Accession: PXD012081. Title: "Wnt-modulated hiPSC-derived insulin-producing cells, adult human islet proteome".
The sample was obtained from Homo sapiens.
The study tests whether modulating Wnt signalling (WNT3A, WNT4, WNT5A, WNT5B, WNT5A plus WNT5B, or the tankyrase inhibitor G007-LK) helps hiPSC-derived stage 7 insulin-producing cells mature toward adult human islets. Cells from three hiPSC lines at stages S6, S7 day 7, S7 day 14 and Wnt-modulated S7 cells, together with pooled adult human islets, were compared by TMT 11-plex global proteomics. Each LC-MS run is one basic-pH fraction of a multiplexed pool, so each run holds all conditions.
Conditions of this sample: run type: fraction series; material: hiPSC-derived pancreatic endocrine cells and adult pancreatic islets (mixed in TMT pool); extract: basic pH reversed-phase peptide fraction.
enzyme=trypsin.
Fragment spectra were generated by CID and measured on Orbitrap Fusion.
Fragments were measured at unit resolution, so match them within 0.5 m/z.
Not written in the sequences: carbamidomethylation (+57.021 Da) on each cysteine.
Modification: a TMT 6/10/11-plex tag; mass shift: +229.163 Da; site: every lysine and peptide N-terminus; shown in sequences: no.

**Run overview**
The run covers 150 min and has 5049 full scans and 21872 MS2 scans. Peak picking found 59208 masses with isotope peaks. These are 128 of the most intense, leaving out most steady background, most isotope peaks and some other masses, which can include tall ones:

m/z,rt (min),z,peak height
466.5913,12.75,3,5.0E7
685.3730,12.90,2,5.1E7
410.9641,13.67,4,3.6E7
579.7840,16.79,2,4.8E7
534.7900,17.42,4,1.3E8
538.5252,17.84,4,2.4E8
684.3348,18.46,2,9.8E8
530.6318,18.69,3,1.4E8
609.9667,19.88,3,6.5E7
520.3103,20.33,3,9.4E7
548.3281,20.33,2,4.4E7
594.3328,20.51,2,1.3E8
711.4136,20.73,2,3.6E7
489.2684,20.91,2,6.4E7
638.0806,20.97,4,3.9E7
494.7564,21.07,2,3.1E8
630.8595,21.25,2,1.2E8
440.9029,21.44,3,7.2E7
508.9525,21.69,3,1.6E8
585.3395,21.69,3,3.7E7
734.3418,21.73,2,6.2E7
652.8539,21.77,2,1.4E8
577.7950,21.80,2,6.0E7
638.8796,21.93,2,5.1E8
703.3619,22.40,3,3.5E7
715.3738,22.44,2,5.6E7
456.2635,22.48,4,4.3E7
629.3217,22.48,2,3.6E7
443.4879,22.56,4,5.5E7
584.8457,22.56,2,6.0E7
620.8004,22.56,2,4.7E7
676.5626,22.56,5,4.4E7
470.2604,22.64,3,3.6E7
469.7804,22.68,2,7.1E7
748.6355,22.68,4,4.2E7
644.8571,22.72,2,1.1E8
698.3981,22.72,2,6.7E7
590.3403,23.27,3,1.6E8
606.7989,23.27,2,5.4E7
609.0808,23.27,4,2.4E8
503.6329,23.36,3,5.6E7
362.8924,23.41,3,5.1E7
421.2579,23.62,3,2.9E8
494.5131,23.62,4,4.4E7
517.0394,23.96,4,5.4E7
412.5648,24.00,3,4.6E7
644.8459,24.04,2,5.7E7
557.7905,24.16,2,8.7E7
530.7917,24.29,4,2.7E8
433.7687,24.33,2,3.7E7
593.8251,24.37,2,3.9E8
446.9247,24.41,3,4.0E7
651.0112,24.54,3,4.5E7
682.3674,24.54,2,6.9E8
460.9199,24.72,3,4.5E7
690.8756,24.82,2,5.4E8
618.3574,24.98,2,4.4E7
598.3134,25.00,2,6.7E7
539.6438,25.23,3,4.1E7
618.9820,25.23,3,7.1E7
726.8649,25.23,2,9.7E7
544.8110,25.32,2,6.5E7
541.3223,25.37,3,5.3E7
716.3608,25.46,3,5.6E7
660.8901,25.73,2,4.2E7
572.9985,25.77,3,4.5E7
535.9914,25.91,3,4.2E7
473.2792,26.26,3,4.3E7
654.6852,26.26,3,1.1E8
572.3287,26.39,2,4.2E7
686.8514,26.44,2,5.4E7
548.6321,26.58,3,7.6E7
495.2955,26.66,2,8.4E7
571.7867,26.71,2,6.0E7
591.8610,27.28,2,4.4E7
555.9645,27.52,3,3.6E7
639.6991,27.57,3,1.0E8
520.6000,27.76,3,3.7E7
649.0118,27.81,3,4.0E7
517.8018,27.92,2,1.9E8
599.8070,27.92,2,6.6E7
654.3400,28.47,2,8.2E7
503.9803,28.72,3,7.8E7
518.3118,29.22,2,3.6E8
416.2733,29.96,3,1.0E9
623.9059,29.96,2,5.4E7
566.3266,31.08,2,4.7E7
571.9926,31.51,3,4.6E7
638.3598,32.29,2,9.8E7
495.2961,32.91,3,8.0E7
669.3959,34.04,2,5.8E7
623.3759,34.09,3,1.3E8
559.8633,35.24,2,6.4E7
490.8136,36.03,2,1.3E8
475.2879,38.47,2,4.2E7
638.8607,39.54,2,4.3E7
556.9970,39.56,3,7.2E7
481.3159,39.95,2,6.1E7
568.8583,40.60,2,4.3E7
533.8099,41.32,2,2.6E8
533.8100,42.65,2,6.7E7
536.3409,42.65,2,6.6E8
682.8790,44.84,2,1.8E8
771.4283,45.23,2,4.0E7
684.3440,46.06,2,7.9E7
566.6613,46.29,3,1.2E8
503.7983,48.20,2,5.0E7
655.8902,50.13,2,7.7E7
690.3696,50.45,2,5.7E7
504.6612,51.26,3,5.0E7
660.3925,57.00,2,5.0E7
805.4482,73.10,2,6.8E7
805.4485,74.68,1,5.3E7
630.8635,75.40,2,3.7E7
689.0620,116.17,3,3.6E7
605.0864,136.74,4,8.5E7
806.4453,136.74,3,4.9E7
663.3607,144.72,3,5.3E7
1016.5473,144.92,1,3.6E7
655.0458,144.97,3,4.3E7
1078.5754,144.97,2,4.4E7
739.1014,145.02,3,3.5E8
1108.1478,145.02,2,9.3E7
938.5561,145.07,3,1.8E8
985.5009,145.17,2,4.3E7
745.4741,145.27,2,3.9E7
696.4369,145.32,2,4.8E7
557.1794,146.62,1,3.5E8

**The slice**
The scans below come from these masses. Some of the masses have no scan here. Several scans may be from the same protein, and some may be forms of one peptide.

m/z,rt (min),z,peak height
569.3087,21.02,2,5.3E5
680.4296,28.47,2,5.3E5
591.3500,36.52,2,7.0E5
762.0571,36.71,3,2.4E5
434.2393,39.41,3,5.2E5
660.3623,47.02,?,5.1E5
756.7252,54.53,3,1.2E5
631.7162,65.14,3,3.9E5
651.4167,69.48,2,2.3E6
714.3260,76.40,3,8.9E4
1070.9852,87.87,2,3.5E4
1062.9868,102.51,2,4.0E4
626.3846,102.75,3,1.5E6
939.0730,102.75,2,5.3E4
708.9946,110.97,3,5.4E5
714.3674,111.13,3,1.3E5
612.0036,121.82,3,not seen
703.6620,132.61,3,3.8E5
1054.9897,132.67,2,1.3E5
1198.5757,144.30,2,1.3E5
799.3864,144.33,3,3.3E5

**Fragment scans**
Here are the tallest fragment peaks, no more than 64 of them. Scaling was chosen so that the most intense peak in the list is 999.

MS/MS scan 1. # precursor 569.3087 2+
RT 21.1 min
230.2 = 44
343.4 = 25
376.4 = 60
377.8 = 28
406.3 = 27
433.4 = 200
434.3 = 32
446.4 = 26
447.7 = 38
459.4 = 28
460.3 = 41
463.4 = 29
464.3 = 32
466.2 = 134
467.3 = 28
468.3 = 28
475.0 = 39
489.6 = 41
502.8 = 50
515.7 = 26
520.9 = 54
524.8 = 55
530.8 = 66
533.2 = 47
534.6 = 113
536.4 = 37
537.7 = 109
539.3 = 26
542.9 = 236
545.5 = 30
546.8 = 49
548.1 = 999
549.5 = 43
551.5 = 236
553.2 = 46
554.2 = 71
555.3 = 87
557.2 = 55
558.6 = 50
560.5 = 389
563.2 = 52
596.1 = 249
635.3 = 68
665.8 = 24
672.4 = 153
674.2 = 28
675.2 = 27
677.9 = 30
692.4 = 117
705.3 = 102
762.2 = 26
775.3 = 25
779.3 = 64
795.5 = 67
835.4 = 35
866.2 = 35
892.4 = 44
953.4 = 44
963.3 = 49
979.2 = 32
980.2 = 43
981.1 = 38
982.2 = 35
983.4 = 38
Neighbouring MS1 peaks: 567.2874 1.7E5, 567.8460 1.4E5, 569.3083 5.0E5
What each peak is: 560.5 = precursor-H2O^2, 672.4 = b4, 466.2 = y4, 795.5 = y7, 892.4 = b6, 835.4 = b5, 467.3 = y4 M+1, 343.4 = b1
Putative IDs:
1) LAEEYGAR | 70%
From: DNA-binding protein SMUBP-2 (IGHMBP2, P38935), if the peptide is right

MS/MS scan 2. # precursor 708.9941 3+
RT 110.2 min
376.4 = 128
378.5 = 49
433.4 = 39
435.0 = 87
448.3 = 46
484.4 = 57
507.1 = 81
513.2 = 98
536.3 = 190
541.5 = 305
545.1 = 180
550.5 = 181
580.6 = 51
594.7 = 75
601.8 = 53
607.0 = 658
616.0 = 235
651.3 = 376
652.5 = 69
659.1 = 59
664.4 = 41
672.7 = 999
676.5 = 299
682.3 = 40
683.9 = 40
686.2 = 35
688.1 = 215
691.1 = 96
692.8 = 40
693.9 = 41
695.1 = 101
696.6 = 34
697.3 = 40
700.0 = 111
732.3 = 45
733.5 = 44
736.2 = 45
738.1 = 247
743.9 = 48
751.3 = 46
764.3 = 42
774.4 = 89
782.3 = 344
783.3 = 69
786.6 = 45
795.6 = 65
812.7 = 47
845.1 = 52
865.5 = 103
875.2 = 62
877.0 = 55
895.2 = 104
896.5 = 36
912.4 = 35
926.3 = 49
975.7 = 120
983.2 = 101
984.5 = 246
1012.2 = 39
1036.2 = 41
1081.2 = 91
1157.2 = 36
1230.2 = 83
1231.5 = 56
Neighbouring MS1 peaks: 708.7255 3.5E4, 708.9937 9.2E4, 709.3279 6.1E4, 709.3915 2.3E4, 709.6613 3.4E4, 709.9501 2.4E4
What each peak is: 672.7 = b10^2, 607.0 = b9-H2O^2, 651.3 = y3, 782.3 = y4, 541.5 = b8-H2O^2, 738.1 = b11^2, 616.0 = b9^2, 536.3 = y2, 550.5 = b8^2, 376.4 = y1, 895.2 = y5, 865.5 = b6, 695.1 = y9^2, 507.1 = b7^2, 783.3 = y4 M+1, 795.6 = b12^2, 764.3 = y4-H2O
Putative IDs:
1) M[Oxidation]ACGAEFSMIMDCK | 99%
From: Protein RCC2 (RCC2, Q9P258)

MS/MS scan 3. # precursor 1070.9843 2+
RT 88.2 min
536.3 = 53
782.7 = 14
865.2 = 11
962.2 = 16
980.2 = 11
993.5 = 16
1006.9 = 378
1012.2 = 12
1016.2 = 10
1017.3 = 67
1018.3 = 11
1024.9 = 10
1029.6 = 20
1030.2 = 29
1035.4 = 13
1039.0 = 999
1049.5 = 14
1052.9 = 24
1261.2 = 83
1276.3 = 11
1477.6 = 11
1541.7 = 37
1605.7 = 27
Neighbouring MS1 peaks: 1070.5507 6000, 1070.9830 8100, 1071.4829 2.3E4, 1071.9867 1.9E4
What each peak is: 536.3 = y2, 1605.7 = b12
Putative IDs:
1) M[Oxidation]ACGAEFSM[Oxidation]IMDCK | 80%
2) M[Oxidation]ACGAEFSMIM[Oxidation]DCK | 10%
The doubt is over which residue is modified.
From: Protein RCC2 (RCC2, Q9P258)

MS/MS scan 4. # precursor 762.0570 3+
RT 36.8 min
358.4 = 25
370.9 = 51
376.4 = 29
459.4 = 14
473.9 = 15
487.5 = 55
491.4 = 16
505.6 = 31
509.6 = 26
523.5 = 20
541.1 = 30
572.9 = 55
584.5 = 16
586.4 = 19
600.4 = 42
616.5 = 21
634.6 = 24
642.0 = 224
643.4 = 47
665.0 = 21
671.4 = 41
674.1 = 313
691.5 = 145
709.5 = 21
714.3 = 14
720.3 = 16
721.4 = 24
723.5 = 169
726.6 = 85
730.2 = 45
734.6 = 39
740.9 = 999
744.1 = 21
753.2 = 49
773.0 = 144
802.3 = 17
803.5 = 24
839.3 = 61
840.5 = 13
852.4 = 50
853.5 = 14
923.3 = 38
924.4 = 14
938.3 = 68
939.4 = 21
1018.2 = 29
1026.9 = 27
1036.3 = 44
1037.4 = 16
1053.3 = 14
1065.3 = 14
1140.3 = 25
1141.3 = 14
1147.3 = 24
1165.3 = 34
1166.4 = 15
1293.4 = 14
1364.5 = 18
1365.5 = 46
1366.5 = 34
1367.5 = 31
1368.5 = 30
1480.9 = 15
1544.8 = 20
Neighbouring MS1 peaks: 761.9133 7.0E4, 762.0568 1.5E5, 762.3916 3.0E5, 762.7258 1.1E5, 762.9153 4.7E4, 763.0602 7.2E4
What each peak is: 674.1 = b11^2, 723.5 = b12^2, 773.0 = b13^2, 938.3 = y10, 839.3 = y9, 572.9 = b9^2, 1026.9 = b19^2, 1140.3 = y12, 616.5 = b10^2, 939.4 = y10 M+1, 1544.8 = b13, 1141.3 = y12 M+1, 840.5 = y9 M+1
Putative IDs:
1) DRPGGSM[Oxidation]VVSDVVPGGPAEGR | 98%
From: Tight junction protein ZO-3 (TJP3, O95049)

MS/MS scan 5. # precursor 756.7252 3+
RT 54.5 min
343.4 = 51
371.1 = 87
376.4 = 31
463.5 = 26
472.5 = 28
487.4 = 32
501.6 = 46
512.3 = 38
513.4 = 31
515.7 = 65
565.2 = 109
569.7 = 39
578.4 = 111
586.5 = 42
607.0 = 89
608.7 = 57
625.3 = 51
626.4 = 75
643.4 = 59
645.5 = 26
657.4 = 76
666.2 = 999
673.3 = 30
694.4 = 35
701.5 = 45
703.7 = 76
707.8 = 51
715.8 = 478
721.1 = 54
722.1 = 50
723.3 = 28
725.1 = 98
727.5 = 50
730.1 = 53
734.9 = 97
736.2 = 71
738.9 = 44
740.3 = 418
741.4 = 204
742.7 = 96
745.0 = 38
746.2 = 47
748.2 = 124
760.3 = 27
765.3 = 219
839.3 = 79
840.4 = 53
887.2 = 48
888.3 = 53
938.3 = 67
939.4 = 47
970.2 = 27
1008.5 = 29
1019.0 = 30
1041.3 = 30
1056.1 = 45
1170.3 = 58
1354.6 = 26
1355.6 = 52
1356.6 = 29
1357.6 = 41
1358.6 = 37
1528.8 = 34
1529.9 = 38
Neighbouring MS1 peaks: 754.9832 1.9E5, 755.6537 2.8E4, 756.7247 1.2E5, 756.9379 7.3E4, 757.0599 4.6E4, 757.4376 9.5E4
Against scan 4, the neutral mass is about 16.00 Da lighter. Shared peaks include that scan's y9 and y10. Moved by the same mass, divided by the ion's charge: scan 4's b9^2 to 565.2, b11^2 to 666.2, b12^2 to 715.8, b13 to 1528.8, b13^2 to 765.3.
What each peak is: 666.2 = b11^2, 715.8 = b12^2, 740.3 = y8, 765.3 = b13^2, 741.4 = y8 M+1, 565.2 = b9^2, 371.1 = y8^2, 839.3 = y9, 938.3 = y10, 643.4 = y7, 840.4 = y9 M+1, 939.4 = y10 M+1, 1529.9 = b13 M+1, 694.4 = b5-H2O, 1528.8 = b13, 1019.0 = b19^2
Putative IDs:
1) DRPGGSMVVSDVVPGGPAEGR | 99%
From: Tight junction protein ZO-3 (TJP3, O95049)

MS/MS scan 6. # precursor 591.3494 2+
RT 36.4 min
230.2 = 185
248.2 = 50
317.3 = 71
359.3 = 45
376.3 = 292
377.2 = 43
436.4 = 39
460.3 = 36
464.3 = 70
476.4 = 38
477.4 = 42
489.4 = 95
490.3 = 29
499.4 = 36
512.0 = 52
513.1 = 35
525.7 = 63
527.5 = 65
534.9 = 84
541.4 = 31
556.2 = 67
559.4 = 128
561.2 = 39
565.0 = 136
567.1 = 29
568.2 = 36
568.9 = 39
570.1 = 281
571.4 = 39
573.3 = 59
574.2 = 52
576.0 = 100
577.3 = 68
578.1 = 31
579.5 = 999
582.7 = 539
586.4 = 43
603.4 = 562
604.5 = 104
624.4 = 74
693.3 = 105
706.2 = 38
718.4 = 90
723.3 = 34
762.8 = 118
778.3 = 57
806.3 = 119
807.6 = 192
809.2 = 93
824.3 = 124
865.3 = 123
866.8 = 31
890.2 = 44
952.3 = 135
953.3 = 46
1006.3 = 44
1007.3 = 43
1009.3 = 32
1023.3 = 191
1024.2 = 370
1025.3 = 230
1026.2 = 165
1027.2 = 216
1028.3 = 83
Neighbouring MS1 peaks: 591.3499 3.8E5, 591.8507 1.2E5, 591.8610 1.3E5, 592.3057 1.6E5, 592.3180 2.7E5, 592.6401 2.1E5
What each peak is: none
Putative IDs: not identified

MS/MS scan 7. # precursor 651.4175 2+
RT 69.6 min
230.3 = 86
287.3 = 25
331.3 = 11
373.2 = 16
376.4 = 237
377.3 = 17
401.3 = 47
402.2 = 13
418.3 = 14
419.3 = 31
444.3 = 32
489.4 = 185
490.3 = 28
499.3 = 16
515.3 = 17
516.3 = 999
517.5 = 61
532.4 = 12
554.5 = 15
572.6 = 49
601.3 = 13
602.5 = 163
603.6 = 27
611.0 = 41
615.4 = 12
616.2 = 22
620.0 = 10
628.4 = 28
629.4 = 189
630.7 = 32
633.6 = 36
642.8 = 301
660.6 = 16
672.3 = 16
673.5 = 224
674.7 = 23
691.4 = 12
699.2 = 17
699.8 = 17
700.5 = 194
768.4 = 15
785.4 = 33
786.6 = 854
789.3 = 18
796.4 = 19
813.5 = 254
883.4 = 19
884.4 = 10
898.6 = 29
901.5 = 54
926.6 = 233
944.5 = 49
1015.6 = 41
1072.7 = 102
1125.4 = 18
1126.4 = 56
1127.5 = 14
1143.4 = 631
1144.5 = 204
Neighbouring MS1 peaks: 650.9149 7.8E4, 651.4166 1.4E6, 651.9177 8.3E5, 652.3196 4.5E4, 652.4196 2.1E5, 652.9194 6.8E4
What each peak is: 516.3 = b3, 786.6 = y5, 642.8 = precursor-H2O^2, 813.5 = b6, 376.4 = y1, 926.6 = b7, 673.5 = y4, 700.5 = b5, 629.4 = b4, 489.4 = y2, 602.5 = y3, 517.5 = b3 M+1, 401.3 = b2, 1015.6 = y7, 898.6 = a7, 490.3 = y2 M+1, 603.6 = y3 M+1, 287.3 = b1, 377.3 = y1 M+1, 402.2 = b2 M+1
Putative IDs:
1) GNDIALLK | 45%
2) GNDIALIK | 45%
The sequence fits with Ile and with Leu.
From: Chymotrypsin-like elastase family member 2A (CELA2A, P08217) (or a close relative)

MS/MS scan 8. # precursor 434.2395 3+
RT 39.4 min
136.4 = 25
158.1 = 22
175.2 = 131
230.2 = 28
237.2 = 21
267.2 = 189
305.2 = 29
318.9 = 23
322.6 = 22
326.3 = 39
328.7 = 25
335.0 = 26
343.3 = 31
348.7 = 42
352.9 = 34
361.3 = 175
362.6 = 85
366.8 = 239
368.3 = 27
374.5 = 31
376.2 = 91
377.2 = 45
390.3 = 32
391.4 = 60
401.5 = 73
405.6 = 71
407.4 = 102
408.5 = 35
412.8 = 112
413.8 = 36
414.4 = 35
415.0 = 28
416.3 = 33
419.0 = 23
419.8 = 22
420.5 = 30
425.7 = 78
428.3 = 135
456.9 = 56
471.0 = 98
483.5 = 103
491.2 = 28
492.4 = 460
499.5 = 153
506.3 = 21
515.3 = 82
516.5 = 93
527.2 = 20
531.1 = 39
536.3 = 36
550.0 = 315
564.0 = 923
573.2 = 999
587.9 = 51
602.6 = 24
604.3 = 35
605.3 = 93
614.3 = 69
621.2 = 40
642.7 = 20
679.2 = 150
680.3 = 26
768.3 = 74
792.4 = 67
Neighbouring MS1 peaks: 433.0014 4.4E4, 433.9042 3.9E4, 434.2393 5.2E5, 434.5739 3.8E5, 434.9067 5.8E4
What each peak is: 564.0 = b7^2, 492.4 = y4, 267.2 = b2^2, 361.3 = y3, 499.5 = b6^2, 428.3 = precursor-H2O^3, 175.2 = y1, 471.0 = b5^2, 516.5 = b2-NH3, 605.3 = y5, 515.3 = b2-H2O, 343.3 = y3-H2O
Putative IDs:
1) FRYLMGER | 99%
From: L-lactate dehydrogenase A chain (LDHA, P00338)

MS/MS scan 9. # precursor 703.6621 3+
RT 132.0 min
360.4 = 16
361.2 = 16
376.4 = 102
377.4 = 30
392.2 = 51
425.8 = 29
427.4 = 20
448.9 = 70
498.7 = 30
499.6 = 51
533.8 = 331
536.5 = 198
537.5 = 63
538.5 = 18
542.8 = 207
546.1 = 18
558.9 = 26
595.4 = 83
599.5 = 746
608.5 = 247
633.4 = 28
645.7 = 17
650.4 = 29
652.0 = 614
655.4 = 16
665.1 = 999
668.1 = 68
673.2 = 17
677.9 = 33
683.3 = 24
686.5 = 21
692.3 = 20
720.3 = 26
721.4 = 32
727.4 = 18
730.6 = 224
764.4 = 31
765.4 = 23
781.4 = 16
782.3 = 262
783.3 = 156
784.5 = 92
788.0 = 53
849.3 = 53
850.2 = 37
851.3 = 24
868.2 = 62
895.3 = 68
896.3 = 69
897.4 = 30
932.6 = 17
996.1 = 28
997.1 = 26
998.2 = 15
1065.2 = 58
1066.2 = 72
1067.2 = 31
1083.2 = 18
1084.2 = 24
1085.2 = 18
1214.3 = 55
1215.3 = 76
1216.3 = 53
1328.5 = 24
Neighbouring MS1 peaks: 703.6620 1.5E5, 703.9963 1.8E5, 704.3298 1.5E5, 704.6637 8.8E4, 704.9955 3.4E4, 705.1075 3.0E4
Against scan 2, this peptide measures about 16.00 Da lighter. Shared peaks include scan 2's y1, y2, y4 and y5. Moved by the same mass, divided by the ion's charge: scan 2's b6 to 849.3, b7^2 to 498.7.
What each peak is: 782.3 = y4, 730.6 = y10^2, 536.5 = y2, 783.3 = y4 M+1, 376.4 = y1, 895.3 = y5, 537.5 = y2 M+1, 849.3 = b6, 850.2 = b6 M+1, 764.4 = y4-H2O, 498.7 = b7^2, 377.4 = y1 M+1, 720.3 = b5
Putative IDs:
1) MACGAEFSMIMDCK | 99%
From: Protein RCC2 (RCC2, Q9P258)

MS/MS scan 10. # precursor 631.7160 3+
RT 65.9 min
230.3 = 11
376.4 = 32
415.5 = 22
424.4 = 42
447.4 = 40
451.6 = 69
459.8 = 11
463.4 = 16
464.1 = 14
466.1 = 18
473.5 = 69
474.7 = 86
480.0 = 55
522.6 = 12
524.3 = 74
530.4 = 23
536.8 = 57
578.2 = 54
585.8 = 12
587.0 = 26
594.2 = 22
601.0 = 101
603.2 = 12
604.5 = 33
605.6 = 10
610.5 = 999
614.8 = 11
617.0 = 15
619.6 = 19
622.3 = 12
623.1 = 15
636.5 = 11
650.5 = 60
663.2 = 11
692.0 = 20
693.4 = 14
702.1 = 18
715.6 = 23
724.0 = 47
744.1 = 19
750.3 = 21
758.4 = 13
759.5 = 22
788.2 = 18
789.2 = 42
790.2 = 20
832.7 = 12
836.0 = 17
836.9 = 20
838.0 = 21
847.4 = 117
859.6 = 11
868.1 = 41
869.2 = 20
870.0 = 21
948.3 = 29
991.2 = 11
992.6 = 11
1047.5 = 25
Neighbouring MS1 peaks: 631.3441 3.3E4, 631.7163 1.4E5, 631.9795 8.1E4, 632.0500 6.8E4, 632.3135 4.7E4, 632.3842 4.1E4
What each peak is: 601.0 = b6^2, 650.5 = b7^2, 480.0 = b4^2, 724.0 = b8^2, 447.4 = y2, 376.4 = y1, 415.5 = b3^2, 759.5 = b9^2, 594.2 = y3
Putative IDs:
1) LKEEIEVM[Oxidation]AK | 99%
From: CAAX prenyl protease 1 homolog (ZMPSTE24, O75844)

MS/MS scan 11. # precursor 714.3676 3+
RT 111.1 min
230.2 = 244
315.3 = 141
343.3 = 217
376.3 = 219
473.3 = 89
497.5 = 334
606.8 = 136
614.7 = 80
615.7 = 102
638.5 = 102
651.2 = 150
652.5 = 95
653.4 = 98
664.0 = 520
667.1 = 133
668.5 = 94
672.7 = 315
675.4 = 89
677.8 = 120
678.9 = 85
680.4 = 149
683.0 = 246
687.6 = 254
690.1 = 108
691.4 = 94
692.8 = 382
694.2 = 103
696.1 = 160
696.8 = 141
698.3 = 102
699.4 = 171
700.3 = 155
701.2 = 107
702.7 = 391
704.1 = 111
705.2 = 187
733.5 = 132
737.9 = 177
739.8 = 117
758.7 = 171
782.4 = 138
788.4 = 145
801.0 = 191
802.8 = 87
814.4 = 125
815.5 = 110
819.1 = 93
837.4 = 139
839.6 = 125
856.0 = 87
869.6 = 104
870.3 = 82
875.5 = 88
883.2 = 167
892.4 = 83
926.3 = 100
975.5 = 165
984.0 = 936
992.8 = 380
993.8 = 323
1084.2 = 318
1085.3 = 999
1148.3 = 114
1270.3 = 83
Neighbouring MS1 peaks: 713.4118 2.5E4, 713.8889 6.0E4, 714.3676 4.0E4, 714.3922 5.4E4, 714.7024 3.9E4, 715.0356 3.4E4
What each peak is: 984.0 = b15^2, 497.5 = y8^2, 788.4 = b12^2 or b5-H2O, 837.4 = y7, 653.4 = y5, 668.5 = y11^2, 892.4 = y15^2, 870.3 = b13^2
Putative IDs:
1) ETMQSLNDRLASYLDR | 75%
From: Keratin, type I cytoskeletal 18 (KRT18, P05783) (or a close relative), if the peptide is right

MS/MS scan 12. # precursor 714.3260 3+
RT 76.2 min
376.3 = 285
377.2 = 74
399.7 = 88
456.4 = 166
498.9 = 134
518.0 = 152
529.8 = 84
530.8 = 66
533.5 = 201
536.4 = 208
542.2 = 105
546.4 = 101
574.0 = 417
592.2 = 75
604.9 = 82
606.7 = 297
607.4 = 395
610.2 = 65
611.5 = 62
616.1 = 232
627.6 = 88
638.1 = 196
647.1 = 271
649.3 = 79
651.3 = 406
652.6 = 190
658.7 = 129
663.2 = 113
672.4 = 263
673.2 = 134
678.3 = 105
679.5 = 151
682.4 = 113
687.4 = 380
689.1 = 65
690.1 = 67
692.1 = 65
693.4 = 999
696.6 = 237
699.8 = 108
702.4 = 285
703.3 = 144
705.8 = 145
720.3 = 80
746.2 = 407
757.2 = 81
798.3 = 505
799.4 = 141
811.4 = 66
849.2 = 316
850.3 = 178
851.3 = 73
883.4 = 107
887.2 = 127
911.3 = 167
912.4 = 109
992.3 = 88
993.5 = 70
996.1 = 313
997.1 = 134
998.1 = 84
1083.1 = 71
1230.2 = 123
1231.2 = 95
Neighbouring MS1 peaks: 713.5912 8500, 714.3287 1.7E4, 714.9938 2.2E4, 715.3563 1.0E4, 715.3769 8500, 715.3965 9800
Relative to scan 2, this peptide measures about 16.00 Da heavier. The peaks in common include scan 2's b9^2, b10^2, y1, y2 and y3. Moved by the same mass, divided by the ion's charge: scan 2's b11^2 to 746.2, y4 to 798.3, y5 to 911.3.
What each peak is: 798.3 = y4, 746.2 = b11^2, 651.3 = y3, 849.2 = b6, 996.1 = b7, 606.7 = b9-H2O^2, 376.3 = y1, 647.1 = y8^2, 672.4 = b10^2, 616.1 = b9^2, 536.4 = y2, 850.3 = b6 M+1, 911.3 = y5, 456.4 = y5^2, 799.4 = y4 M+1, 498.9 = b7^2, 997.1 = b7 M+1, 912.4 = y5 M+1, 883.4 = b13^2, 542.2 = b8^2, 399.7 = y4^2, 529.8 = y6^2, 720.3 = b5, 649.3 = b4, 592.2 = b3, 377.2 = y1 M+1
Putative IDs:
1) MACGAEFSM[Oxidation]IM[Oxidation]DCK | 99%
From: Protein RCC2 (RCC2, Q9P258)

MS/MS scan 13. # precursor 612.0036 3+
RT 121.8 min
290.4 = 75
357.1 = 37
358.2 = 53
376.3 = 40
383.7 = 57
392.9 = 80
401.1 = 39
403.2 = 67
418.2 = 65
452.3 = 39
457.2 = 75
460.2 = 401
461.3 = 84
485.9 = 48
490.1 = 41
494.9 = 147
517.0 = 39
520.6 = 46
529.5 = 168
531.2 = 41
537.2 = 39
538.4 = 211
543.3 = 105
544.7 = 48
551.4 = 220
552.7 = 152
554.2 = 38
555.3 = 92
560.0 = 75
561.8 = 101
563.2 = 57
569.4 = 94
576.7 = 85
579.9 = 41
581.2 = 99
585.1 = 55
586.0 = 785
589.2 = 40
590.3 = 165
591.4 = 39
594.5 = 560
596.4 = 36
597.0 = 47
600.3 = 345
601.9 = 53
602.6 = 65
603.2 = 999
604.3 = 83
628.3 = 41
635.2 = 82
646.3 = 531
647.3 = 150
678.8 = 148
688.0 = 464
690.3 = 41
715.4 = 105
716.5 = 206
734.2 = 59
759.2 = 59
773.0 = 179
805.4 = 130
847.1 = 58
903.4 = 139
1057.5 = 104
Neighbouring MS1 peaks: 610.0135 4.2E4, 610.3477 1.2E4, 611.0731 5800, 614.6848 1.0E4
What each peak is: 586.0 = b10-H2O^2, 594.5 = b10^2, 646.3 = y5, 688.0 = b11^2, 460.2 = y4, 551.4 = y10-H2O^2, 538.4 = b9^2, 716.5 = b12^2, 773.0 = b13^2, 529.5 = b9-H2O^2, 647.3 = y5 M+1, 678.8 = b11-H2O^2, 494.9 = b8^2, 903.4 = y8, 715.4 = b5, 543.3 = b3, 1057.5 = b9-H2O, 461.3 = y4 M+1, 457.2 = b7-H2O^2, 403.2 = y3, 628.3 = y5-H2O, 452.3 = y8^2, 596.4 = b4-H2O
Putative IDs:
1) TIVATSEGSLWGLDR | 99%
From: cAMP-dependent protein kinase type II-alpha regulatory subunit (PRKAR2A, P13861)

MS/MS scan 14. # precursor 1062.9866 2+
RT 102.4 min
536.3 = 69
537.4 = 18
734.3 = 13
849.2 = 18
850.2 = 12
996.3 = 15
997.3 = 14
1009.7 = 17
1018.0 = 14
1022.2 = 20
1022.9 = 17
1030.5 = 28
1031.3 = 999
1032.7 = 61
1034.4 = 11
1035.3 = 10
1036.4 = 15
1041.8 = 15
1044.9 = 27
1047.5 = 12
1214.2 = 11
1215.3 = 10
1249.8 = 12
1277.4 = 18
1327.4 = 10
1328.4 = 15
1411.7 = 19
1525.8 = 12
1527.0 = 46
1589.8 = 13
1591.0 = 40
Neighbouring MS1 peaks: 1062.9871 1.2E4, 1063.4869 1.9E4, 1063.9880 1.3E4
What each peak is: 536.3 = y2, 537.4 = y2 M+1
Putative IDs:
1) MACGAEFSMIM[Oxidation]DCK | 80%
2) MACGAEFSM[Oxidation]IMDCK | 10%
The doubt is over which residue is modified.
From: Protein RCC2 (RCC2, Q9P258)

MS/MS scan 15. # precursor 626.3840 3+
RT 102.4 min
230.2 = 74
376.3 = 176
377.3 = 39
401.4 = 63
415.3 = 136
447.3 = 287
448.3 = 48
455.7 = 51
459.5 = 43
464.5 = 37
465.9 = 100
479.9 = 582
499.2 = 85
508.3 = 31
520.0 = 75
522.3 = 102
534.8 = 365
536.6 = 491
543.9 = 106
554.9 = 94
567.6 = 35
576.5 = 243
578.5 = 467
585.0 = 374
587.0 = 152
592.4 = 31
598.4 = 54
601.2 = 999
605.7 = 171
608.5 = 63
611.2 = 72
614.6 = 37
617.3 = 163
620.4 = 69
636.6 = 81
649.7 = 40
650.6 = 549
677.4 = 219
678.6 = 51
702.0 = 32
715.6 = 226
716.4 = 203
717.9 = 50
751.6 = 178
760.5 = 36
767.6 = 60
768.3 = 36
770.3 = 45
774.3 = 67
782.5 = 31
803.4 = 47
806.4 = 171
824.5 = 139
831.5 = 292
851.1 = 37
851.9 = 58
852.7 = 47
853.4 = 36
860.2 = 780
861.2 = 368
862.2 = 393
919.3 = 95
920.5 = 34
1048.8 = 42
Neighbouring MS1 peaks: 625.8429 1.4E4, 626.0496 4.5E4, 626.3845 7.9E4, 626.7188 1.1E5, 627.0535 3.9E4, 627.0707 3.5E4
Against scan 10, the neutral mass is about 16.00 Da lighter. Recurring here: that scan's b3^2, b4^2, b6^2, b7^2, y1 and y2. Shifted by that mass, divided by the ion's charge: that scan's b9^2 to 751.6, y3 to 578.5.
What each peak is: 601.2 = b6^2, 479.9 = b4^2, 650.6 = b7^2, 536.6 = b5^2, 578.5 = y3, 447.3 = y2, 677.4 = y4, 751.6 = b9^2, 376.3 = y1, 806.4 = y5, 415.3 = b3^2, 919.3 = y6, 448.3 = y2 M+1, 377.3 = y1 M+1, 920.5 = y6 M+1
Putative IDs:
1) LKEEIEVMAK | 99%
From: CAAX prenyl protease 1 homolog (ZMPSTE24, O75844)

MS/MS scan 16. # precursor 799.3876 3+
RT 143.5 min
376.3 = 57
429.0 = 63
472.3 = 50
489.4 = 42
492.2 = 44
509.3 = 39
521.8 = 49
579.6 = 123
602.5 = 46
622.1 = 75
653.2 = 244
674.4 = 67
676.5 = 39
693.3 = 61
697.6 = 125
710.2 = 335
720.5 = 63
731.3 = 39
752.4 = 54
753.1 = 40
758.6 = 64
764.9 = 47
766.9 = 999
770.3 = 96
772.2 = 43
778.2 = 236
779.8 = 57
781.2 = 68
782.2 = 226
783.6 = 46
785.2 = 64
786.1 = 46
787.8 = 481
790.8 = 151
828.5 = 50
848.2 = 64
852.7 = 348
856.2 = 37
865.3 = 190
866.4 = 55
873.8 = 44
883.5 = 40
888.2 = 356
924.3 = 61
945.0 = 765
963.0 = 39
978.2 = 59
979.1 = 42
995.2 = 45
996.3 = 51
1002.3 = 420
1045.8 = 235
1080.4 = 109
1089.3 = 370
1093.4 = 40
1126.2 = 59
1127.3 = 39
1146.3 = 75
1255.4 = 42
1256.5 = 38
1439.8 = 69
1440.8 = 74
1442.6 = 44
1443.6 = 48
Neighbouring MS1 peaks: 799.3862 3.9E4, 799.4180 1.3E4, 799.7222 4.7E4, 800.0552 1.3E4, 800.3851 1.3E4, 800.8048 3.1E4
What each peak is: 1002.3 = b16^2, 1089.3 = b18^2, 888.2 = b14^2, 852.7 = b13^2, 710.2 = b10^2, 653.2 = b9^2, 1045.8 = b17^2, 865.3 = y9, 579.6 = b8^2, 1080.4 = b18-H2O^2 or b18-NH3^2, 1146.3 = b19^2, 693.3 = y7, 866.4 = y9 M+1, 492.2 = y5-NH3, 509.3 = y5
Putative IDs:
1) RLLEDGEDFNLGDALDSSNS | 99%
From: Keratin, type I cytoskeletal 18 (KRT18, P05783) (or a close relative)

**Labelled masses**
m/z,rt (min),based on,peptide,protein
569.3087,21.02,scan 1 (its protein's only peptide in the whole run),LAEEYGAR (uncertain),"IGHMBP2, if the peptide is right (rests on one peptide)"
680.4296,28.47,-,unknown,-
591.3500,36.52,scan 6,unknown,-
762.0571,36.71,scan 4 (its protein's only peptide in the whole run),DRPGGSM[Oxidation]VVSDVVPGGPAEGR,TJP3 (rests on one peptide)
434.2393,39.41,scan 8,FRYLMGER,LDHA
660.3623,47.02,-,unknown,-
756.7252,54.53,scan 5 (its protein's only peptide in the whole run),DRPGGSMVVSDVVPGGPAEGR,TJP3 (rests on one peptide)
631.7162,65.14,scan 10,LKEEIEVM[Oxidation]AK,ZMPSTE24
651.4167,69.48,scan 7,GNDIALLK (I or L uncertain),CELA2A (or a close relative)
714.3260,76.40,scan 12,MACGAEFSM[Oxidation]IM[Oxidation]DCK,RCC2
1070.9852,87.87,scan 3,M[Oxidation]ACGAEFSM[Oxidation]IMDCK (site uncertain),RCC2
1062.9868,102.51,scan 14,MACGAEFSMIM[Oxidation]DCK (site uncertain),RCC2
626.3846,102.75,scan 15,LKEEIEVMAK,ZMPSTE24
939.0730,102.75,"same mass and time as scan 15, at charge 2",LKEEIEVMAK,ZMPSTE24
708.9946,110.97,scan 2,M[Oxidation]ACGAEFSMIMDCK,RCC2
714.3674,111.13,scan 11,ETMQSLNDRLASYLDR (uncertain),"KRT18 (or a close relative), if the peptide is right"
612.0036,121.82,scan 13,TIVATSEGSLWGLDR,PRKAR2A
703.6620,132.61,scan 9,MACGAEFSMIMDCK,RCC2
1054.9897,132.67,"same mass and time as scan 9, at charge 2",MACGAEFSMIMDCK,RCC2
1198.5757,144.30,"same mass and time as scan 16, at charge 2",RLLEDGEDFNLGDALDSSNS,KRT18 (or a close relative)
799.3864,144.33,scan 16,RLLEDGEDFNLGDALDSSNS,KRT18 (or a close relative)